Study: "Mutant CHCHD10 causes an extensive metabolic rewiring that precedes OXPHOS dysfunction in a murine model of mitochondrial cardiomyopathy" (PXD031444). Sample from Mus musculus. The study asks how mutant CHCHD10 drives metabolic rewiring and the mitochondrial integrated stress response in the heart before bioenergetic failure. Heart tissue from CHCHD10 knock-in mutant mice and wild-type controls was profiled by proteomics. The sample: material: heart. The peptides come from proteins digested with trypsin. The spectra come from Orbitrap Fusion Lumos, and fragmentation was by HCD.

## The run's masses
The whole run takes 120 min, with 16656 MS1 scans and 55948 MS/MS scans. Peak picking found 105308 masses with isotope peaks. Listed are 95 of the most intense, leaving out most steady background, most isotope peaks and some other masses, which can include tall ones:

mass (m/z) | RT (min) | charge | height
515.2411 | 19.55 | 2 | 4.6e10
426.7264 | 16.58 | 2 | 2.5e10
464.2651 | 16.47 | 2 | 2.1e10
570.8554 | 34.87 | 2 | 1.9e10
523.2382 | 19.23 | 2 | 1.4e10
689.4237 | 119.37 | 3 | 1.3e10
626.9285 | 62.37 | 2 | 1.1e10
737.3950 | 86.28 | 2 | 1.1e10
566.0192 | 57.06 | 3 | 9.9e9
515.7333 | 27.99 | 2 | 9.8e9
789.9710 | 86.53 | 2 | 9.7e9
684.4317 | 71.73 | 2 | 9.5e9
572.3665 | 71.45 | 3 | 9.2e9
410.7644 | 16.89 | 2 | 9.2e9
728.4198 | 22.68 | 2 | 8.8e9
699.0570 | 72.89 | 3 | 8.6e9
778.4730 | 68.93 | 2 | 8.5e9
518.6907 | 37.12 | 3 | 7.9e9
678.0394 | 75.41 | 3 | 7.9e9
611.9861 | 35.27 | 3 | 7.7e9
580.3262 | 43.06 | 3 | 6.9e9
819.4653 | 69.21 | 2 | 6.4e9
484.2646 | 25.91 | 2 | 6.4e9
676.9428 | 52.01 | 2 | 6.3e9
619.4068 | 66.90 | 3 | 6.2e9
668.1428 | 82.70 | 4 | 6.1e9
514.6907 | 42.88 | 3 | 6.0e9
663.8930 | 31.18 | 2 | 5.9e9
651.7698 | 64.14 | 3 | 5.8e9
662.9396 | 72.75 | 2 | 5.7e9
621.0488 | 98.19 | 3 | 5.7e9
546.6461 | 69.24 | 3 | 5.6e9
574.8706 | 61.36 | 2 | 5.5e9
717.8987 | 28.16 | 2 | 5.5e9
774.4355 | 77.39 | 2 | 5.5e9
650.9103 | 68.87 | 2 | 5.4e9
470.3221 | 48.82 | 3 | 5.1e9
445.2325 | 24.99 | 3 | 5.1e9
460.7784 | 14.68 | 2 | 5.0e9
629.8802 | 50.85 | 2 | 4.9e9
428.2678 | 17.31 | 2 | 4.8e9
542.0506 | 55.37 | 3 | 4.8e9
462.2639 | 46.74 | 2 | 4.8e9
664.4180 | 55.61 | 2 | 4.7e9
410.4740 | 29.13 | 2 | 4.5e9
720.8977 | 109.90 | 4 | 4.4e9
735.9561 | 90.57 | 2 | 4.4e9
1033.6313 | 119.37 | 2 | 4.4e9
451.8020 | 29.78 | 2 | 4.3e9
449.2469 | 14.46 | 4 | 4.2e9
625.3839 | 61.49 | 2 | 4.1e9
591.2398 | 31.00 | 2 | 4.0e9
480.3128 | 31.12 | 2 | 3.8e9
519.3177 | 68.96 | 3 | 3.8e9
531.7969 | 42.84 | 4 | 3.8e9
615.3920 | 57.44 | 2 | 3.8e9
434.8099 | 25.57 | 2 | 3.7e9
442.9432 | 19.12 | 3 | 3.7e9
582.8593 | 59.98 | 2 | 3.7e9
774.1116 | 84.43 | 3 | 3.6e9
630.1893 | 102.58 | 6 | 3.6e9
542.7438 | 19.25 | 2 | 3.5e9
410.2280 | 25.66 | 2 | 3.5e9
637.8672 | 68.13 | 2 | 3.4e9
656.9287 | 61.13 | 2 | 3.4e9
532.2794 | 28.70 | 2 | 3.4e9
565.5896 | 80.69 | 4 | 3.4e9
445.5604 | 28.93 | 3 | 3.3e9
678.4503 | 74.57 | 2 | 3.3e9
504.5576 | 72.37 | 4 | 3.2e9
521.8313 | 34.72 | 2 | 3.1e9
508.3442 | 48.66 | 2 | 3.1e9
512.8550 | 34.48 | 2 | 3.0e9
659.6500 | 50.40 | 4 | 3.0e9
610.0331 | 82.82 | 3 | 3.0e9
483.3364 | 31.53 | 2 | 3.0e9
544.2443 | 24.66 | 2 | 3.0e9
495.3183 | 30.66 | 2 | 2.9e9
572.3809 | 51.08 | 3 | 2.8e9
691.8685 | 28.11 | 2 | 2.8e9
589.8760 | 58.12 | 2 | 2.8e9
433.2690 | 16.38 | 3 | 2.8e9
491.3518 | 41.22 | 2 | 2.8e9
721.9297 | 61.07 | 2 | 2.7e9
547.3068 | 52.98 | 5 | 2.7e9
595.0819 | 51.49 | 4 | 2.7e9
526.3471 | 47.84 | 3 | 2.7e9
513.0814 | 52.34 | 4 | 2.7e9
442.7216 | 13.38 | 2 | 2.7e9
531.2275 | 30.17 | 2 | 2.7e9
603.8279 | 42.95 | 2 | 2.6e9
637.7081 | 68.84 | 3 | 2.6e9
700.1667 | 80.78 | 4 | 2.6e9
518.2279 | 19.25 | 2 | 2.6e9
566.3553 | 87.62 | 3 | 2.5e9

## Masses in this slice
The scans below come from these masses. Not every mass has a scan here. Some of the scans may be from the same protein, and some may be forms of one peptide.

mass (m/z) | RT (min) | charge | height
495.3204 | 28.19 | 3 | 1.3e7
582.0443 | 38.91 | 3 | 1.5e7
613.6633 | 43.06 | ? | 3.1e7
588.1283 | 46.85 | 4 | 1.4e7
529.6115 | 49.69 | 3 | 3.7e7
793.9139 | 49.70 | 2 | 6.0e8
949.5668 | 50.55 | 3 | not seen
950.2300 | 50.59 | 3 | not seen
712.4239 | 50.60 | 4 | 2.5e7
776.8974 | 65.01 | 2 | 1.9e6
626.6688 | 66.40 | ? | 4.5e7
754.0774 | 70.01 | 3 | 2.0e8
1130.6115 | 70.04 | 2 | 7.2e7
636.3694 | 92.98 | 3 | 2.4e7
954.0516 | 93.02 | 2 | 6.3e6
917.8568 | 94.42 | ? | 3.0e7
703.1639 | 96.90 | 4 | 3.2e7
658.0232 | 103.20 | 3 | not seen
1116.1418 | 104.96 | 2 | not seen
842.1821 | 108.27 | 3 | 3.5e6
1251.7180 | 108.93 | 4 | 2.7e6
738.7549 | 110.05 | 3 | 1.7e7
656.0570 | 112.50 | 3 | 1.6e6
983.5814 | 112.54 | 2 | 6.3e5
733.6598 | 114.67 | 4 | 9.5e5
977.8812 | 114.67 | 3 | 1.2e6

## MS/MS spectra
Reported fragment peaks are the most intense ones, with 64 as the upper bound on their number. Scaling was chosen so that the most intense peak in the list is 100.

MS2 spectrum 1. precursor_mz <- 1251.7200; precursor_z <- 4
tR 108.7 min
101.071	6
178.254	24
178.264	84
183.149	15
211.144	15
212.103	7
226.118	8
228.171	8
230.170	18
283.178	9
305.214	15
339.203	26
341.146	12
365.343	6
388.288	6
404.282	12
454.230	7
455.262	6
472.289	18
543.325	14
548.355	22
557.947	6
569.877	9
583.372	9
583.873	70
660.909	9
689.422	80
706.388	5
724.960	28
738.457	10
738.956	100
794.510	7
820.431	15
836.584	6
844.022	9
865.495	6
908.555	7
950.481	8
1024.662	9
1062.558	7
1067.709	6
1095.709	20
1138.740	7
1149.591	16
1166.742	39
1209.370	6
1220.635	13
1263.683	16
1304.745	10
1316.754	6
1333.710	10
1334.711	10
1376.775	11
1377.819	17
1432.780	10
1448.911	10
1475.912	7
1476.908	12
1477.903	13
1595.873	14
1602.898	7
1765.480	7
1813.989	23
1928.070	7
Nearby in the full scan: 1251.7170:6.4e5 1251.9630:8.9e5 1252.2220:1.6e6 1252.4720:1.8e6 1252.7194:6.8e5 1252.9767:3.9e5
What it could be:
  (+304.21)-VK(+304.21)TSAAPGGVPLQPQDLEFTK(+304.21)LPNGLVIASLENYAPLSR, 99%
Source protein: Cytochrome b-c1 complex subunit 2, mitochondrial (Uqcrc2, Q9DB77)
Fragment annotation:
| m/z | ion |
|---|---|
| 738.956 | b10^2+ |
| 689.422 | b9^2+ |
| 583.873 | b6^2+ |
| 1166.742 | b6 |
| 339.203 | int PLQ |
| 1813.989 | y17 |
| 548.355 | b5^2+ |
| 1095.709 | b5 |
| 472.289 | y4 |
| 1149.591 | y10 |
| 305.214 | whole tag |
| 820.431 | y7 |
| 183.149 | int PL-CO |
| 211.144 | int PL |
| 543.325 | y5 |
| 1477.903 | b10 13C |
| 1220.635 | y11 |
| 404.282 | b1 |
| 341.146 | int PQD |
| 1476.908 | b10 |
| 1334.711 | y12 13C |
| 1448.911 | a10 |
| 1333.710 | y12 |
| 1432.780 | y13 |
| 844.022 | b12^2+ |
| 1024.662 | b4 |
| 660.909 | b8^2+ |
| 226.118 | int QP |
| 794.510 | int FTK(+304.21)L |
| 1062.558 | y9 |
| 454.230 | int PQDL |
| 1138.740 | a6 |
| 212.103 | int PN |
| 1602.898 | y15 |
| 101.071 | imm(Q) |
| 836.584 | b2 |
| 455.262 | y4-NH3 |
| 1067.709 | a5 |
| 706.388 | y6 |

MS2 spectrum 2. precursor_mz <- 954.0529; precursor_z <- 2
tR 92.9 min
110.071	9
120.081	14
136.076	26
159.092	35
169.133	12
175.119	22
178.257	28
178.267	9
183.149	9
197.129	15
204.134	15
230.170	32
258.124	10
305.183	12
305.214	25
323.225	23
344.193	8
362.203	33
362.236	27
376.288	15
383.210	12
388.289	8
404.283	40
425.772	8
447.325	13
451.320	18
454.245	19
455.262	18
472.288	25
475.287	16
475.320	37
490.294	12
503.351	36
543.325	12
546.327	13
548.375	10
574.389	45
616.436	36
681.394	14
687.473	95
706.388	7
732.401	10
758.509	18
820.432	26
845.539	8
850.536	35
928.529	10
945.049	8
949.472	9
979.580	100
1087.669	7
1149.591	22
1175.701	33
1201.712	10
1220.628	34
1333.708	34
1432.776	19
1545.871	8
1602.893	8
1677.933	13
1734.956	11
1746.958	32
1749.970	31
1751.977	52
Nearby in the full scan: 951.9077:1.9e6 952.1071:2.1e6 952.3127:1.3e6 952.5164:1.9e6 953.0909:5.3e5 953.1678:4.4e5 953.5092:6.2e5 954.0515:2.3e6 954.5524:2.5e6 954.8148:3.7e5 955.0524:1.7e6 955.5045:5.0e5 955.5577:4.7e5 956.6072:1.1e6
Against scan 1, this peptide measures about 3096.76 Da lighter. Shared peaks include scan 1's y4, y5, y6, y7, y10, y11, y12 and y13.
What it could be:
  (+304.21)-GLVIASLENYAPLSR, 99%
Source protein: Cytochrome b-c1 complex subunit 2, mitochondrial (Uqcrc2, Q9DB77)
Fragment annotation:
| m/z | ion |
|---|---|
| 687.473 | b4 |
| 574.389 | b3 |
| 475.320 | b2 |
| 1333.708 | y12 |
| 1220.628 | y11 |
| 362.236 | b1 |
| 820.432 | y7 |
| 136.076 | imm(Y) |
| 305.214 | whole tag |
| 472.288 | y4 |
| 175.119 | y1 |
| 1149.591 | y10 |
| 1432.776 | y13 |
| 455.262 | y4-NH3 |
| 758.509 | b5 |
| 447.325 | a2 |
| 543.325 | y5 |
| 1201.712 | b9 |
| 949.472 | y8 |
| 845.539 | b6 |
| 1545.871 | y14 |
| 945.049 | precursor-H2O^2+ |
| 706.388 | y6 |
| 1087.669 | b8 |

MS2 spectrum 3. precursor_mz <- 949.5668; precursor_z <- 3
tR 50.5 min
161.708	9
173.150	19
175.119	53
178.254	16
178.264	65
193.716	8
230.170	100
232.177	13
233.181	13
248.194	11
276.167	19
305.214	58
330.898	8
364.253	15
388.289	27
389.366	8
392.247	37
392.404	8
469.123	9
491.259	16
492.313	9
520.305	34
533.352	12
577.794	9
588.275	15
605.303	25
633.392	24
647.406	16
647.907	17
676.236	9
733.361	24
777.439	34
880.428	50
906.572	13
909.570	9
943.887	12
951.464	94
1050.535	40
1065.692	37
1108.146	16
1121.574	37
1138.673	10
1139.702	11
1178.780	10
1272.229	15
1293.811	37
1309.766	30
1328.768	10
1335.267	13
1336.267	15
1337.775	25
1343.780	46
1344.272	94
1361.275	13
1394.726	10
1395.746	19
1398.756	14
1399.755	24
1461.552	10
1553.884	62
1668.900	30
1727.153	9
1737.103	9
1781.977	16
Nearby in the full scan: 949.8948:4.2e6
What it could be:
  (+304.21)-SQLK(+304.21)IDK(+304.21)AVAFQNSQTR, 99%
Source protein: Cytochrome b-c1 complex subunit 2, mitochondrial (Uqcrc2, Q9DB77)
Fragment annotation:
| m/z | ion |
|---|---|
| 951.464 | y8 |
| 1553.884 | y11 |
| 305.214 | whole tag |
| 175.119 | y1 |
| 880.428 | y7 |
| 1050.535 | y9 |
| 1121.574 | y10 |
| 1065.692 | b4 |
| 392.247 | b1 |
| 1293.811 | b6 |
| 520.305 | b2 |
| 777.439 | y11^2+ |
| 1668.900 | y12 |
| 605.303 | y5 |
| 633.392 | b3 |
| 733.361 | y6 |
| 276.167 | y2 |
| 647.907 | b6^2+ 13C |
| 647.406 | b6^2+ |
| 1781.977 | y13 |
| 491.259 | y4 |
| 364.253 | a1 |
| 588.275 | y5-NH3 |
| 533.352 | b4^2+ |
| 943.887 | precursor-NH3^3+ |
| 1178.780 | b5 |
| 492.313 | a2 |

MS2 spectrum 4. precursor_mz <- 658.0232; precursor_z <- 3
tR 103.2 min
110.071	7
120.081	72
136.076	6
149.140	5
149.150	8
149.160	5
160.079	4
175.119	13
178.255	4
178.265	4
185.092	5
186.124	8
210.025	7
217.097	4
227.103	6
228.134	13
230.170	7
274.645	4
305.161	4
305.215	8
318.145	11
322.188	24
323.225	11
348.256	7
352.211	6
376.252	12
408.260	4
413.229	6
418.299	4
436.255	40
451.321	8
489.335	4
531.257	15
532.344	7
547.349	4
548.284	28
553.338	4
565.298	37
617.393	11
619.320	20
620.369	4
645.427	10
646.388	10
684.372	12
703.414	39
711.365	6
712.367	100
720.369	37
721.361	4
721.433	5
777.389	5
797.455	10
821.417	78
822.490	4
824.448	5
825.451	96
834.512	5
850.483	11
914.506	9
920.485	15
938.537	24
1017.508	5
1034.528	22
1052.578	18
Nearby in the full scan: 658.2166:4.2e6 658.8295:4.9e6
What it could be:
  (+304.21)-MEFLLNVTTAPEFR, 99%
Source protein: Cytochrome b-c1 complex subunit 2, mitochondrial (Uqcrc2, Q9DB77)
Fragment annotation:
| m/z | ion |
|---|---|
| 712.367 | b3 |
| 825.451 | b4 |
| 821.417 | y7 |
| 120.081 | imm(F) |
| 436.255 | b1 |
| 720.369 | y6 |
| 565.298 | b2 |
| 548.284 | y4 |
| 938.537 | b5 |
| 322.188 | y2 |
| 1034.528 | y9 |
| 619.320 | y5 |
| 1052.578 | b6 |
| 531.257 | y4-NH3 |
| 920.485 | y8 |
| 228.134 | int LN |
| 175.119 | y1 |
| 684.372 | a3 |
| 797.455 | a4 |
| 305.215 | whole tag |
| 227.103 | int PE |
| 1017.508 | y9-NH3 |
| 305.161 | y2-NH3 |
| 274.645 | y4^2+ |
| 408.260 | a1 |

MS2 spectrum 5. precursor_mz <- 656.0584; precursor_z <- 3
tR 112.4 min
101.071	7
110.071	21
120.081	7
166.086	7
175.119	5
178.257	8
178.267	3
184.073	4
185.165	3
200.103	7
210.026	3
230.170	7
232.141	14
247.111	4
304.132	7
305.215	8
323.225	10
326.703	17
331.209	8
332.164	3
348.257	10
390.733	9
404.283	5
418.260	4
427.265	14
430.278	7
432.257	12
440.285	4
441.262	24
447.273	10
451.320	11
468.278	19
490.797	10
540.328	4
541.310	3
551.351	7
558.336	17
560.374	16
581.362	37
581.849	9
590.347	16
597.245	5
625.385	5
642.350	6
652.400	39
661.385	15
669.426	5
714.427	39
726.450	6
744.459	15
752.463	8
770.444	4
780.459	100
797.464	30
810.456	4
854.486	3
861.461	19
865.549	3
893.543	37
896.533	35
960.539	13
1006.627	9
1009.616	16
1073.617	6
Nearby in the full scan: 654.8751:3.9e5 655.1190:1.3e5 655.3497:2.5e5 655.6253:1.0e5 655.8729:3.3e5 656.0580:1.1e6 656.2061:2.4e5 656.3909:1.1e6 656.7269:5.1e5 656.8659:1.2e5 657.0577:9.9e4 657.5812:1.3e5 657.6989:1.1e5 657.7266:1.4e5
What it could be:
  (+304.21)-YLAQIIVM(+15.99)GVQVVGR, 99%
Source protein: Mitochondrial import inner membrane translocase subunit TIM16 (Pam16, Q9CQV1)
Fragment annotation:
| m/z | ion |
|---|---|
| 780.459 | b4 |
| 652.400 | b3 |
| 714.427 | y7 |
| 893.543 | b5 |
| 581.362 | b2 |
| 896.533 | y9-CH4SO |
| 797.464 | y8-CH4SO |
| 468.278 | b1 |
| 861.461 | y8 |
| 558.336 | y5 |
| 1009.616 | y10-CH4SO |
| 232.141 | y2 |
| 960.539 | y9 |
| 1006.627 | b6 |
| 752.463 | a4 |
| 331.209 | y3 |
| 305.215 | whole tag |
| 101.071 | imm(Q) |
| 430.278 | y4 |
| 304.132 | int VM(+15.99)G |
| 200.103 | int AQ |
| 1073.617 | y10 |
| 175.119 | y1 |
| 247.111 | int VM(+15.99) |
| 440.285 | a1 |
| 865.549 | a5 |
| 541.310 | y5-NH3 |

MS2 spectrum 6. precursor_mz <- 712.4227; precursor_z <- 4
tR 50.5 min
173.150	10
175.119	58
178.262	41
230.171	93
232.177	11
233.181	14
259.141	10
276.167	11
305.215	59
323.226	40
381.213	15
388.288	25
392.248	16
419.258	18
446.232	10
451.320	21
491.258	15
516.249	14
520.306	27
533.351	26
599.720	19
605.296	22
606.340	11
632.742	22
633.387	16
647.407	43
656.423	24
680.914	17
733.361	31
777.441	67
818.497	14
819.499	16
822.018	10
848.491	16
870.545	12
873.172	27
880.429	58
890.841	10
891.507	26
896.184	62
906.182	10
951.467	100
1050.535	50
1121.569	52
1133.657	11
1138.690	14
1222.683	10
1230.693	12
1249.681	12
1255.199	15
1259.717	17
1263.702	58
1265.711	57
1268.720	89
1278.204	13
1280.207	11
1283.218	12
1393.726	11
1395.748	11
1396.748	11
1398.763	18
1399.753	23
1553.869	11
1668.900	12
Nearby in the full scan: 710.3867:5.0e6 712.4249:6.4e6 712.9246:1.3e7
Same neutral mass as scan 3, at another charge and at about the same time. The peaks in common include scan 3's y6, y7, y8, y9, y10, y11, y11^2+ and y12.
What it could be:
  (+304.21)-SQLK(+304.21)IDK(+304.21)AVAFQNSQTR, 99%
Source protein: Cytochrome b-c1 complex subunit 2, mitochondrial (Uqcrc2, Q9DB77)
Fragment annotation:
| m/z | ion |
|---|---|
| 951.467 | y8 |
| 777.441 | y11^2+ |
| 305.215 | whole tag |
| 175.119 | y1 |
| 880.429 | y7 |
| 1121.569 | y10 |
| 1050.535 | y9 |
| 647.407 | b6^2+ |
| 733.361 | y6 |
| 520.306 | b2 |
| 533.351 | b4^2+ |
| 656.423 | b10^3+ |
| 632.742 | b9^3+ |
| 605.296 | y5 |
| 599.720 | b8^3+ |
| 633.387 | b3 |
| 392.248 | b1 |
| 491.258 | y4 |
| 1668.900 | y12 |
| 1553.869 | y11 |
| 276.167 | y2 |
| 259.141 | y2-NH3 |

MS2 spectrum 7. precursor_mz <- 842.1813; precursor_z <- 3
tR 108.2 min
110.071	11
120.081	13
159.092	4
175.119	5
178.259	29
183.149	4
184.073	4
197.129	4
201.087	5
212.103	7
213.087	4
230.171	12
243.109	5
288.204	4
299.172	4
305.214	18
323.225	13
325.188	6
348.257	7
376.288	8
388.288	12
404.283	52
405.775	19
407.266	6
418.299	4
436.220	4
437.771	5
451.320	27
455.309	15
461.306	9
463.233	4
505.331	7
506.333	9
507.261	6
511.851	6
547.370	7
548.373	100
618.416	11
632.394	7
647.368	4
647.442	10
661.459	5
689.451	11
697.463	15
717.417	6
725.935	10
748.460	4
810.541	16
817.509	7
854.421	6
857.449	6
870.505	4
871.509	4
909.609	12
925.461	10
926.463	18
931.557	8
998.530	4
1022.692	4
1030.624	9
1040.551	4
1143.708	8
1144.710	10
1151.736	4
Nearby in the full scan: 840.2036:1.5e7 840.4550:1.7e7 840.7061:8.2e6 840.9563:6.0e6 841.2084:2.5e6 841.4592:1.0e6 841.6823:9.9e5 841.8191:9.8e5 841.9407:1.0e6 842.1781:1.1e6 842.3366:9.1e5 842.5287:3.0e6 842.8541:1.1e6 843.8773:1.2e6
What it could be:
  (+304.21)-VPPVIVLENQGLQWVPK(+304.21), 99%
Source protein: ER membrane protein complex subunit 9 (Emc9, Q9DB76)
Fragment annotation:
| m/z | ion |
|---|---|
| 548.373 | y2 |
| 404.283 | b1 |
| 451.320 | y1 |
| 305.214 | whole tag |
| 810.541 | b5 |
| 697.463 | b4 |
| 909.609 | b6 |
| 647.442 | y3 |
| 506.333 | int PPVIV |
| 376.288 | a1 |
| 407.266 | int PPVI |
| 299.172 | int QGL |
| 1151.736 | b8 |
| 159.092 | imm(W) |
| 1022.692 | b7 |

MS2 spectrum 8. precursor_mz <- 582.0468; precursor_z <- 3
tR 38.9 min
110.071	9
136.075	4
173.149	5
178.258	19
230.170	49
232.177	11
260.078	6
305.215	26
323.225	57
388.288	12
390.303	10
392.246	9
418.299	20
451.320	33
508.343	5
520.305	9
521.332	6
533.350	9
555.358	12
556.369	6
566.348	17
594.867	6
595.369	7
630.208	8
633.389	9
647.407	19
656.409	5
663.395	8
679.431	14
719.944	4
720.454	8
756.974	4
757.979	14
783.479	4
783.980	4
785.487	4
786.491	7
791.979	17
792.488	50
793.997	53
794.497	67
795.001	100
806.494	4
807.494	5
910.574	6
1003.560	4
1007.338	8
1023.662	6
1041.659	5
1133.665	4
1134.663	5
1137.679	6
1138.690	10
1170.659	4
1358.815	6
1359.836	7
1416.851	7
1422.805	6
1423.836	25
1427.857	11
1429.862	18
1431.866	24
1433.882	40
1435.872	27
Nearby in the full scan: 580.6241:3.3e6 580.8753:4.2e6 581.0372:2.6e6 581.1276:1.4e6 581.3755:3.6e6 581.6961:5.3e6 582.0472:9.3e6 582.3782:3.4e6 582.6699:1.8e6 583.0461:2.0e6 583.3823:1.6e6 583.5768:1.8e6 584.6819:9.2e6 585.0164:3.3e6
Against scan 6, the neutral mass is about 1102.54 Da lighter. The peaks in common include scan 6's b1, b2, b3, b4^2+ and b6^2+. Shifted by that mass: that scan's y11 to 451.320 (y1 here), y12 to 566.348 (y2 here).
What it could be:
  (+304.21)-SQLK(+304.21)IDK(+304.21), 90%
Source protein: Cytochrome b-c1 complex subunit 2, mitochondrial (Uqcrc2, Q9DB77)
Fragment annotation:
| m/z | ion |
|---|---|
| 451.320 | y1 |
| 305.215 | whole tag |
| 647.407 | b6^2+ |
| 566.348 | y2 |
| 679.431 | y3 |
| 533.350 | b4^2+ |
| 520.305 | b2 |
| 392.246 | b1 |
| 633.389 | b3 |
| 556.369 | y4^2+ |

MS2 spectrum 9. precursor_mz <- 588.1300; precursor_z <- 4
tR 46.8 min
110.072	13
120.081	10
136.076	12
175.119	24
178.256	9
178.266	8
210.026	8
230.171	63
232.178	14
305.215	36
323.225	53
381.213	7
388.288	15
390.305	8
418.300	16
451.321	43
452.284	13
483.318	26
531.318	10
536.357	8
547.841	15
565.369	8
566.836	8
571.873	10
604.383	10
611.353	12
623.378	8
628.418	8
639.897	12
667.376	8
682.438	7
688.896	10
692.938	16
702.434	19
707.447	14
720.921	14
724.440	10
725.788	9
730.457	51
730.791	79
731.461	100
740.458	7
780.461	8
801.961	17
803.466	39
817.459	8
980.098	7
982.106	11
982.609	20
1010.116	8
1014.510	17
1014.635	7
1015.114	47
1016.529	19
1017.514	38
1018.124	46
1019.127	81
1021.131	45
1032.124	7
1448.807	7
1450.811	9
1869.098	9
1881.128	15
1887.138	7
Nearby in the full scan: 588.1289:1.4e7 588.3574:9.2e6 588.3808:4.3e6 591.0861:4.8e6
What it could be:
  (+304.21)-LK(+304.21)DELASTK(+304.21)K(+304.21), 90%
Source protein: B-cell receptor-associated protein 31 (Bcap31, Q61335)
Fragment annotation:
| m/z | ion |
|---|---|
| 451.321 | y1 |
| 305.215 | whole tag |
| 483.318 | b3^2+ |
| 692.938 | y7^2+ |
| 418.300 | b1 |
| 547.841 | b4^2+ |
| 639.897 | b6^2+ |
| 571.873 | y5^2+ |
| 604.383 | b5^2+ |
| 390.305 | a1 |
| 628.418 | y6^2+ |
| 536.357 | y4^2+ |

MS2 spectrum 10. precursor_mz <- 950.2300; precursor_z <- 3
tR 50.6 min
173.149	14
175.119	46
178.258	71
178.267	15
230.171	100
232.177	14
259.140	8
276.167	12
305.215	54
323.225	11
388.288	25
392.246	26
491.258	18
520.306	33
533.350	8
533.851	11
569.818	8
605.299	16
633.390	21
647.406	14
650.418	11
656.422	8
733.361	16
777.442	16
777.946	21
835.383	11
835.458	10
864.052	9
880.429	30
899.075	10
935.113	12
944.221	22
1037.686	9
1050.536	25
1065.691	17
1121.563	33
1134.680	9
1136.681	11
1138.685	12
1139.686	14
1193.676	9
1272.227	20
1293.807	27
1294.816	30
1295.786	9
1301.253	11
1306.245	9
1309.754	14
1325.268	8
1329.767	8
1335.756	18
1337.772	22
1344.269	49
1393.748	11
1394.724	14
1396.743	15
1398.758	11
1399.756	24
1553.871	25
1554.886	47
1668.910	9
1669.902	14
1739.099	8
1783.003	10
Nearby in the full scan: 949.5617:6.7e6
What it could be:
  (+304.21)-SQLK(+304.21)IDK(+304.21)AVAFQNSQTR isolated at M+2, 99%
Source protein: Cytochrome b-c1 complex subunit 2, mitochondrial (Uqcrc2, Q9DB77)
Fragment annotation:
| m/z | ion |
|---|---|
| 305.215 | whole tag |
| 1554.886 | y11 13C |
| 175.119 | y1 |
| 1121.563 | y10 |
| 520.306 | b2 |
| 880.429 | y7 |
| 1294.816 | b6 13C |
| 1293.807 | b6 |
| 392.246 | b1 |
| 1050.536 | y9 |
| 1553.871 | y11 |
| 633.390 | b3 |
| 777.946 | y11^2+ 13C |
| 491.258 | y4 |
| 1065.691 | b4 |
| 777.442 | y11^2+ |
| 605.299 | y5 |
| 733.361 | y6 |
| 647.406 | b6^2+ |
| 1669.902 | y12 13C |
| 276.167 | y2 |
| 533.851 | b4^2+ 13C |
| 899.075 | b8^2+ |
| 1668.910 | y12 |
| 259.140 | y2-NH3 |
| 533.350 | b4^2+ |

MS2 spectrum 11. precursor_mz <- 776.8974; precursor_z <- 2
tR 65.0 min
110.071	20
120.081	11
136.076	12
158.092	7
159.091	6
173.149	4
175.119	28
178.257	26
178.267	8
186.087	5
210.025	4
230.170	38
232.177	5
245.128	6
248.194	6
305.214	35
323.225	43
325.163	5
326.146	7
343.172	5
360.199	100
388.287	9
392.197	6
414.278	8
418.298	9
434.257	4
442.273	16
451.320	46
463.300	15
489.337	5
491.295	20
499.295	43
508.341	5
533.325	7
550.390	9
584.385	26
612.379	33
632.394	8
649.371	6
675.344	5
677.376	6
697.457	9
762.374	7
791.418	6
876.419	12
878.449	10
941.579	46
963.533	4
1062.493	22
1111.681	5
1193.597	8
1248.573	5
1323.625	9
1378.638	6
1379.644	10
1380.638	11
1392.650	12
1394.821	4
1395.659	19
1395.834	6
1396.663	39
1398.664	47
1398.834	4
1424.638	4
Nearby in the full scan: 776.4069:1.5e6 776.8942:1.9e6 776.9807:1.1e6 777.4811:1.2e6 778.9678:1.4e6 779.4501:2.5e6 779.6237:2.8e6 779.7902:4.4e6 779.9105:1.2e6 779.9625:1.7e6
What it could be:
  (+304.21)-WWNSLSDGQR, 99%
Source protein: Presenilin-associated rhomboid-like protein, mitochondrial (Parl, Q5XJY4)
Fragment annotation:
| m/z | ion |
|---|---|
| 360.199 | y3 |
| 305.214 | whole tag |
| 175.119 | y1 |
| 1062.493 | y9 |
| 491.295 | b1 |
| 463.300 | a1 |
| 876.419 | y8 |
| 878.449 | b4 |
| 1193.597 | b7 |
| 762.374 | y7 |
| 158.092 | y1-NH3 |
| 159.091 | imm(W) |
| 649.371 | a2 |
| 677.376 | b2 |
| 791.418 | b3 |
| 343.172 | y3-NH3 |
| 675.344 | y6 |

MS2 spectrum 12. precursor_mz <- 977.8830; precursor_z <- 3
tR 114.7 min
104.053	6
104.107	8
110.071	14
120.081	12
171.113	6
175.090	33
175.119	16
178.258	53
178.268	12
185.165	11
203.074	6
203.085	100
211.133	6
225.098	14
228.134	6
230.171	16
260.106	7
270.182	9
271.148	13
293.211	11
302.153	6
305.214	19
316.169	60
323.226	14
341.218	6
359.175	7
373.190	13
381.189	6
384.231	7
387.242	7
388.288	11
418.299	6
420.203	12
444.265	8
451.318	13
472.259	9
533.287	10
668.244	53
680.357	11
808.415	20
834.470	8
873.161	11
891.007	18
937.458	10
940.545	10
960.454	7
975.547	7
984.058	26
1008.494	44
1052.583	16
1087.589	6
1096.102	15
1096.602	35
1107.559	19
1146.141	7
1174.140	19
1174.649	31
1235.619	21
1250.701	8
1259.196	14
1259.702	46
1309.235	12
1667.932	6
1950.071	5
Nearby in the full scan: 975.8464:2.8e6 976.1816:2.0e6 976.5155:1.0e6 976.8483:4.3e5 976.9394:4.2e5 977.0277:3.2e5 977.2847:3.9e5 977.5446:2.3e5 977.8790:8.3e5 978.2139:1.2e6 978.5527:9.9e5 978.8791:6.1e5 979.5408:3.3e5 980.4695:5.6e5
What it could be:
  MALVGLGVSHSVLK(+304.21)QVAEQFLNMR, 99%
Source protein: Cytochrome b-c1 complex subunit 2, mitochondrial (Uqcrc2, Q9DB77)
Fragment annotation:
| m/z | ion |
|---|---|
| 203.085 | b2 |
| 316.169 | b3 |
| 1008.494 | y8 |
| 1096.602 | y16^2+ 13C |
| 175.090 | a2 |
| 1174.649 | y18^2+ 13C |
| 984.058 | y14^2+ |
| 1235.619 | y10 |
| 808.415 | y6 |
| 1174.140 | y18^2+ |
| 305.214 | whole tag |
| 1107.559 | y9 |
| 891.007 | y12^2+ |
| 175.119 | y1 |
| 1052.583 | y15^2+ |
| 1096.102 | y16^2+ |
| 1259.196 | y20^2+ |
| 110.071 | imm(H) |
| 225.098 | int SH |
| 420.203 | y3 |
| 120.081 | imm(F) |
| 680.357 | y5 |
| 533.287 | y4 |
| 940.545 | y13^2+ |
| 937.458 | y7 |
| 270.182 | int LVG |
| 472.259 | b5 |
| 834.470 | y11^2+ |
| 444.265 | a5 |
| 975.547 | y14-NH3^2+ |
| 359.175 | int LNM |
| 228.134 | int QV |
| 104.053 | imm(M) |
| 171.113 | int GL |
| 1667.932 | y11 |
| 1087.589 | y16-NH3^2+ |
| 341.218 | int ALVG |
| 381.189 | int GVSH |
| 1950.071 | y14-NH3 |

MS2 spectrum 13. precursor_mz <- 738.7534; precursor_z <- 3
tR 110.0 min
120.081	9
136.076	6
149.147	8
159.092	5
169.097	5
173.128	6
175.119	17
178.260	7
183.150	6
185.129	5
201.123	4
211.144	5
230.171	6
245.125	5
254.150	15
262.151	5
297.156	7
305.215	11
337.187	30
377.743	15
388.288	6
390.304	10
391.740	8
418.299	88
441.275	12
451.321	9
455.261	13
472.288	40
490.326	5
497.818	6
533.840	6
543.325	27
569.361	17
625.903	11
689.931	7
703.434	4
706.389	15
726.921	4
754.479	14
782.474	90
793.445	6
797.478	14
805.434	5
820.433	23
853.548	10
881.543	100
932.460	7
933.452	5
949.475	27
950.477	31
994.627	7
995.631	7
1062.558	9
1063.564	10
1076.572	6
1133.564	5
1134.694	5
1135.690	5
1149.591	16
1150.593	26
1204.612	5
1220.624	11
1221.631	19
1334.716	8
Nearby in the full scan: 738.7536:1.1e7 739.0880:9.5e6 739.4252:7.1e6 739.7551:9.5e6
Relative to scan 2, the neutral mass is about 307.15 Da heavier. Recurring here: that scan's y1, y4, y5, y6, y7, y8, y10 and y11. Shifted by that mass: scan 2's b2 to 782.474 (b5 here), b3 to 881.543 (b6 here), b4 to 994.627 (b7 here).
What it could be:
  (+304.21)-LPN(-17.03)GLVIASLENYAPLSR, 70%
Source protein: Cytochrome b-c1 complex subunit 2, mitochondrial (Uqcrc2, Q9DB77), if the peptide is right
Fragment annotation:
| m/z | ion |
|---|---|
| 881.543 | b6 |
| 782.474 | b5 |
| 418.299 | b1 |
| 472.288 | y4 |
| 950.477 | y8 13C |
| 949.475 | y8 |
| 543.325 | y5 |
| 820.433 | y7 |
| 175.119 | y1 |
| 1149.591 | y10 |
| 706.389 | y6 |
| 754.479 | a5 |
| 455.261 | y4-NH3 |
| 1220.624 | y11 |
| 305.215 | whole tag |
| 1063.564 | y9 13C |
| 390.304 | a1 |
| 853.548 | a6 |
| 1062.558 | y9 |
| 995.631 | b7 13C |
| 994.627 | b7 |
| 183.150 | int PL-CO |
| 136.076 | imm(Y) |
| 173.128 | int SL-CO |
| 169.097 | int AP |
| 262.151 | y2 |
| 1135.690 | b9-H2O 13C |
| 185.129 | int IA |
| 211.144 | int PL |
| 245.125 | y2-NH3 |
| 1134.694 | b9-H2O |
| 201.123 | int SL |

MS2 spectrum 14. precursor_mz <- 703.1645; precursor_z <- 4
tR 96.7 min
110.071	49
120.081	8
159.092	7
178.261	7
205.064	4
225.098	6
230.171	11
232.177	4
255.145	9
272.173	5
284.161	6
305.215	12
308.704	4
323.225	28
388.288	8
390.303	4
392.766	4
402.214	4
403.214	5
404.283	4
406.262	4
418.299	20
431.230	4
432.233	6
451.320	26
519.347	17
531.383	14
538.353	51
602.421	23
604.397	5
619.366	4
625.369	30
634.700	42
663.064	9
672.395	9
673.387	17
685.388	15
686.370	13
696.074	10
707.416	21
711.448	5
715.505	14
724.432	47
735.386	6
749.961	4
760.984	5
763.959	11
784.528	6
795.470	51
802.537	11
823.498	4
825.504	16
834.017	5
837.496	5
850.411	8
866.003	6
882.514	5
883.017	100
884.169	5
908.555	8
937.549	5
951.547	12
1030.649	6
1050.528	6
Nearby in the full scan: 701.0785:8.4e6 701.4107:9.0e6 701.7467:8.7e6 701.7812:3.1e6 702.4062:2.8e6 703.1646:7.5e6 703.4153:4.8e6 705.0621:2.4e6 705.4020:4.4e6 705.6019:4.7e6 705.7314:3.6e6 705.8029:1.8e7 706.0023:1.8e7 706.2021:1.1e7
What it could be: unidentified

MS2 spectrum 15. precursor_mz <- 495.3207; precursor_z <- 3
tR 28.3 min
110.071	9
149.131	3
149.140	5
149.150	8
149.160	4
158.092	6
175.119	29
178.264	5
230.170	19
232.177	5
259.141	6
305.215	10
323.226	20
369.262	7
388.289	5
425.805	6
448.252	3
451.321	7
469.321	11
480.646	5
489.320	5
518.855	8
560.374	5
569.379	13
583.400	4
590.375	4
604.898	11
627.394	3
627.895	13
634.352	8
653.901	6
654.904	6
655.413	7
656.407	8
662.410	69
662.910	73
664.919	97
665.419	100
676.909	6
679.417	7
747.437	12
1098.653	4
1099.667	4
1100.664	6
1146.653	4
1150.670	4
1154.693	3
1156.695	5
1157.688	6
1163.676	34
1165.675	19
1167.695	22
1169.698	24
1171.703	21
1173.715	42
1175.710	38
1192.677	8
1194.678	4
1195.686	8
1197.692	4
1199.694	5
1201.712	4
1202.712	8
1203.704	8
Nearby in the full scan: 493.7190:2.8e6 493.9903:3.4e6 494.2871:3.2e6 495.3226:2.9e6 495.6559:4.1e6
What it could be:
  (+304.21)-K(+304.21)LSVTATR, 90%
Source protein: Cytochrome b-c1 complex subunit 2, mitochondrial (Uqcrc2, Q9DB77)
Fragment annotation:
| m/z | ion |
|---|---|
| 175.119 | y1 |
| 569.379 | b5^2+ |
| 747.437 | y7 |
| 604.898 | b6^2+ |
| 469.321 | b3^2+ |
| 305.215 | whole tag |
| 518.855 | b4^2+ |
| 634.352 | y6 |
| 369.262 | b1^2+ |
| 425.805 | b2^2+ |
| 158.092 | y1-NH3 |
| 259.141 | y2-NH3 |
| 489.320 | precursor-H2O^3+ |
| 560.374 | b5-H2O^2+ |
| 448.252 | y4 |

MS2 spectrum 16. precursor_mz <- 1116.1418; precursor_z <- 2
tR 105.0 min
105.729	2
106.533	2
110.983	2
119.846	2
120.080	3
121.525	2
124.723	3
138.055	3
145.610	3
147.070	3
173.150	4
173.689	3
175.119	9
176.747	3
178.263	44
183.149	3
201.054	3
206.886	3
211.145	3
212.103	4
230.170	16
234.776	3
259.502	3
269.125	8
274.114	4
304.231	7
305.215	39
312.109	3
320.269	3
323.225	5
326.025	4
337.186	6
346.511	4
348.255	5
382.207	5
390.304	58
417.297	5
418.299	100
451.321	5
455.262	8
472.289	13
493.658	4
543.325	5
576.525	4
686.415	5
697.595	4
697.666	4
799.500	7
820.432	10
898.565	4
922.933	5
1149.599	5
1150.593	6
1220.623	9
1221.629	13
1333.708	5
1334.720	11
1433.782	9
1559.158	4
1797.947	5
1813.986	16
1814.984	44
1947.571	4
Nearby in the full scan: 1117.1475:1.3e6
Compared with scan 2, this peptide measures about 324.18 Da heavier. Recurring here: that scan's y1, y4, y5, y7, y10, y11 and y12. Moved by the same mass: that scan's b1 to 686.415 (b4 here), b2 to 799.500 (b5 here), b3 to 898.565 (b6 here).
What it could be:
  (+304.21)-LPNGLVIASLENYAPLSR, 99%
Source protein: Cytochrome b-c1 complex subunit 2, mitochondrial (Uqcrc2, Q9DB77)
Fragment annotation:
| m/z | ion |
|---|---|
| 418.299 | b1 |
| 390.304 | a1 |
| 305.215 | whole tag |
| 1813.986 | y17 |
| 472.289 | y4 |
| 1221.629 | y11 13C |
| 820.432 | y7 |
| 1220.623 | y11 |
| 175.119 | y1 |
| 455.262 | y4-NH3 |
| 269.125 | int PNG |
| 799.500 | b5 |
| 1150.593 | y10 13C |
| 1333.708 | y12 |
| 686.415 | b4 |
| 1149.599 | y10 |
| 382.207 | int PNGL |
| 543.325 | y5 |
| 212.103 | int PN |
| 898.565 | b6 |
| 183.149 | int PL-CO |
| 211.145 | int PL |

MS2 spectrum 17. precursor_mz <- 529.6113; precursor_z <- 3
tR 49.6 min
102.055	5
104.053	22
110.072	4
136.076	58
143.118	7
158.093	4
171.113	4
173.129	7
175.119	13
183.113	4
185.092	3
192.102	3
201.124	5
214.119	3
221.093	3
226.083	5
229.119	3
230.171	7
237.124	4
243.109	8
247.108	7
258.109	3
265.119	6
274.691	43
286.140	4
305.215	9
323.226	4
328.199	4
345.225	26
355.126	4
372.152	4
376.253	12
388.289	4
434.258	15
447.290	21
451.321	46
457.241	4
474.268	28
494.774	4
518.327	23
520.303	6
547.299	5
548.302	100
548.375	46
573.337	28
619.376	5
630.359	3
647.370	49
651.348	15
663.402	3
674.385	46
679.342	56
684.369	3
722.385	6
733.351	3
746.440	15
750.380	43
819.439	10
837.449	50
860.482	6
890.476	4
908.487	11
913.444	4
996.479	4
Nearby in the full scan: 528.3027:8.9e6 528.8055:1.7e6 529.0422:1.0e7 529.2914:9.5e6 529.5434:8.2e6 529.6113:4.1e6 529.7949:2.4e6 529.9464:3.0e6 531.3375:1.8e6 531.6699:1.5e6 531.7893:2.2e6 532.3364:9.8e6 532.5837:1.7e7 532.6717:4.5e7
What it could be:
  (+304.21)-ENMAYTVEGIR, 99%
Source protein: Cytochrome b-c1 complex subunit 2, mitochondrial (Uqcrc2, Q9DB77)
Fragment annotation:
| m/z | ion |
|---|---|
| 548.302 | b2 |
| 136.076 | imm(Y) |
| 679.342 | b3 |
| 837.449 | y7 |
| 674.385 | y6 |
| 750.380 | b4 |
| 474.268 | y4 |
| 573.337 | y5 |
| 345.225 | y3 |
| 104.053 | imm(M) |
| 651.348 | a3 |
| 434.258 | b1 |
| 175.119 | y1 |
| 908.487 | y8 |
| 819.439 | y7-H2O |
| 305.215 | whole tag |
| 247.108 | int YT-H2O |
| 173.129 | int TV-CO |
| 143.118 | int GI-CO |
| 265.119 | int YT |
| 722.385 | a4 |
| 520.303 | a2 |
| 102.055 | imm(E) |
| 201.124 | int TV |
| 913.444 | b5 |
| 328.199 | y3-NH3 |
| 890.476 | y8-H2O |
| 237.124 | int YT-CO |
| 171.113 | int GI |
| 286.140 | int VEG |
| 183.113 | int TV-H2O |
| 158.093 | y1-NH3 |
| 996.479 | b6-H2O |
| 457.241 | y4-NH3 |
| 229.119 | int VE |
| 733.351 | b4-NH3 |
Likely co-fragmented peptide: (+304.21)-AAAEVNQEYGLDPK(+304.21), 4+, precursor 529.04. Ions: b2 447.290, y1 451.321, b3 518.327, y2 548.375, b4 647.370, y3 663.402, b5 746.440, b6 860.482

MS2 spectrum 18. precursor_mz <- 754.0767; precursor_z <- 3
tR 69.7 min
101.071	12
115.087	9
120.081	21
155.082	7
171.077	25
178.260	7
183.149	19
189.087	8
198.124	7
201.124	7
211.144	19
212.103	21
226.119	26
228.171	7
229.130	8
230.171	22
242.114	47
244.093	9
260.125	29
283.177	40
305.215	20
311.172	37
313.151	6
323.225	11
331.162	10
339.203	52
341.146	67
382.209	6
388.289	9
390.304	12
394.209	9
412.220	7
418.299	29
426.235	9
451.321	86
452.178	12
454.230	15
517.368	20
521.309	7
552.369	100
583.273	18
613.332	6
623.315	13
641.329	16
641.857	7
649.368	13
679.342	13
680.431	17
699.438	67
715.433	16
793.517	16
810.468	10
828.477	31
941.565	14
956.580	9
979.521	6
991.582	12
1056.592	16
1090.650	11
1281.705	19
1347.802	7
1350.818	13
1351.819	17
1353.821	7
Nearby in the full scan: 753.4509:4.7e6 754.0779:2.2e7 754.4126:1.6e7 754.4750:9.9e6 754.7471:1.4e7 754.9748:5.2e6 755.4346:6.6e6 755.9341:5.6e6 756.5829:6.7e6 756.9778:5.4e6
What it could be:
  TSAAPGGVPLQPQDLEFTK(+304.21), 99%
Source protein: Cytochrome b-c1 complex subunit 2, mitochondrial (Uqcrc2, Q9DB77)
Fragment annotation:
| m/z | ion |
|---|---|
| 552.369 | y2 |
| 451.321 | y1 |
| 699.438 | y3 |
| 341.146 | int PQD |
| 339.203 | int PLQ |
| 242.114 | b3-H2O |
| 311.172 | int PGGV |
| 828.477 | y4 |
| 260.125 | b3 |
| 226.119 | int QP |
| 171.077 | b2-H2O |
| 212.103 | int PGG |
| 120.081 | imm(F) |
| 305.215 | whole tag |
| 211.144 | int PL |
| 1281.705 | y8 |
| 183.149 | int PL-CO |
| 583.273 | int PQDLE |
| 641.329 | b8 |
| 1056.592 | y6 |
| 454.230 | int PQDL |
| 941.565 | y5 |
| 679.342 | int PLQPQD |
| 623.315 | b8-H2O |
| 101.071 | imm(Q) |
| 331.162 | b4 |
| 810.468 | y4-H2O |
| 244.093 | int QD |
| 189.087 | b2 |
| 155.082 | int PG |
| 521.309 | int PGGVPL |
| 198.124 | int QP-CO |
| 613.332 | a8 |
| 979.521 | b11 |
| 313.151 | b4-H2O |

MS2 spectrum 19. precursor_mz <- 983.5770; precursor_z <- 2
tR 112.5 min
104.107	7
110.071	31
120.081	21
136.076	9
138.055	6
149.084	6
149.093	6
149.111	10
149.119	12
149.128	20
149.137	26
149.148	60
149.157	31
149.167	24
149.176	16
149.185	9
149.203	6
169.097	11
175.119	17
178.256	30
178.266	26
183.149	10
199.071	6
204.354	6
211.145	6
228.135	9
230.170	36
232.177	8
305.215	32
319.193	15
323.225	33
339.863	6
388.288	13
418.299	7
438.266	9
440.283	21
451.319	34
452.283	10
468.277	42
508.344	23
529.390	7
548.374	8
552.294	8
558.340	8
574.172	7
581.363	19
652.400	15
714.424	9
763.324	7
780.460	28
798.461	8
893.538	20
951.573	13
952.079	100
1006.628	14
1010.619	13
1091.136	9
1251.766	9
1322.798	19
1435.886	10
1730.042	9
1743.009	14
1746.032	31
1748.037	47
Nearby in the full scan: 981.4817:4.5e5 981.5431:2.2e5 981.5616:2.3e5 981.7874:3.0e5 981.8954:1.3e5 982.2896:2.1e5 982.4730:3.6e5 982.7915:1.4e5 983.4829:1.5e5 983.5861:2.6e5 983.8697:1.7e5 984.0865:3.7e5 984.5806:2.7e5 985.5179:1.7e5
The same neutral mass as scan 5, at another charge and at about the same time. Shared peaks include scan 5's b2, b3, b4, b5, b6, y1, y5 and y7.
What it could be:
  (+304.21)-YLAQIIVM(+15.99)GVQVVGR, 99%
Source protein: Mitochondrial import inner membrane translocase subunit TIM16 (Pam16, Q9CQV1)
Fragment annotation:
| m/z | ion |
|---|---|
| 468.277 | b1 |
| 305.215 | whole tag |
| 780.460 | b4 |
| 440.283 | a1 |
| 893.538 | b5 |
| 581.363 | b2 |
| 175.119 | y1 |
| 652.400 | b3 |
| 1006.628 | b6 |
| 714.424 | y7 |
| 136.076 | imm(Y) |
| 558.340 | y5 |

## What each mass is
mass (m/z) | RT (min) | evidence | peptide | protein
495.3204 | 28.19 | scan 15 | (+304.21)-K(+304.21)LSVTATR | Uqcrc2
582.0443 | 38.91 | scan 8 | (+304.21)-SQLK(+304.21)IDK(+304.21) | Uqcrc2
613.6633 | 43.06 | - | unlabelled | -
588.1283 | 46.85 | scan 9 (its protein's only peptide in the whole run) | (+304.21)-LK(+304.21)DELASTK(+304.21)K(+304.21) | Bcap31 (rests on one peptide)
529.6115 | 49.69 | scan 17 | (+304.21)-ENMAYTVEGIR | Uqcrc2
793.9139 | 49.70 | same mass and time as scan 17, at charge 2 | (+304.21)-ENMAYTVEGIR | Uqcrc2
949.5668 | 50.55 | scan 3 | (+304.21)-SQLK(+304.21)IDK(+304.21)AVAFQNSQTR | Uqcrc2
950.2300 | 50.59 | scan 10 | (+304.21)-SQLK(+304.21)IDK(+304.21)AVAFQNSQTR isolated at M+2 | Uqcrc2
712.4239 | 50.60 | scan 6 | (+304.21)-SQLK(+304.21)IDK(+304.21)AVAFQNSQTR | Uqcrc2
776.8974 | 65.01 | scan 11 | (+304.21)-WWNSLSDGQR | Parl
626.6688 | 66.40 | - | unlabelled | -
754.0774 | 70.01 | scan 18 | TSAAPGGVPLQPQDLEFTK(+304.21) | Uqcrc2
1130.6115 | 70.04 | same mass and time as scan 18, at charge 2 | TSAAPGGVPLQPQDLEFTK(+304.21) | Uqcrc2
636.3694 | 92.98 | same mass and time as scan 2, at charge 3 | (+304.21)-GLVIASLENYAPLSR | Uqcrc2
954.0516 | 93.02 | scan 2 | (+304.21)-GLVIASLENYAPLSR | Uqcrc2
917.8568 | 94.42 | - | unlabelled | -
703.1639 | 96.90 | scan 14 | unlabelled | -
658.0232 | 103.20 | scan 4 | (+304.21)-MEFLLNVTTAPEFR | Uqcrc2
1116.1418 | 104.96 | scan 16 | (+304.21)-LPNGLVIASLENYAPLSR | Uqcrc2
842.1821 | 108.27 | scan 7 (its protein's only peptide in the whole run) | (+304.21)-VPPVIVLENQGLQWVPK(+304.21) | Emc9 (rests on one peptide)
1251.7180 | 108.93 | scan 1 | (+304.21)-VK(+304.21)TSAAPGGVPLQPQDLEFTK(+304.21)LPNGLVIASLENYAPLSR | Uqcrc2
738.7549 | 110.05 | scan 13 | (+304.21)-LPN(-17.03)GLVIASLENYAPLSR (uncertain) | Uqcrc2, if the peptide is right
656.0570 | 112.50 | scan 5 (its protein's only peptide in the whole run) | (+304.21)-YLAQIIVM(+15.99)GVQVVGR | Pam16 (rests on one peptide)
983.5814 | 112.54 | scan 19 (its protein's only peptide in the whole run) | (+304.21)-YLAQIIVM(+15.99)GVQVVGR | Pam16 (rests on one peptide)
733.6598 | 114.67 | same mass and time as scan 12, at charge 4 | MALVGLGVSHSVLK(+304.21)QVAEQFLNMR | Uqcrc2
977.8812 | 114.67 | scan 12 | MALVGLGVSHSVLK(+304.21)QVAEQFLNMR | Uqcrc2

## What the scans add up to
- Scans 1, 2, 3, 4, 6, 8, 10, 12, 15, 16, 17 and 18: 10 peptides of Cytochrome b-c1 complex subunit 2, mitochondrial (Uqcrc2, Q9DB77). These scans cover residues 22-60, 109-127, 134-147, 156-172 and 218-241 of its 453 residues. Scan 13 may belong here too.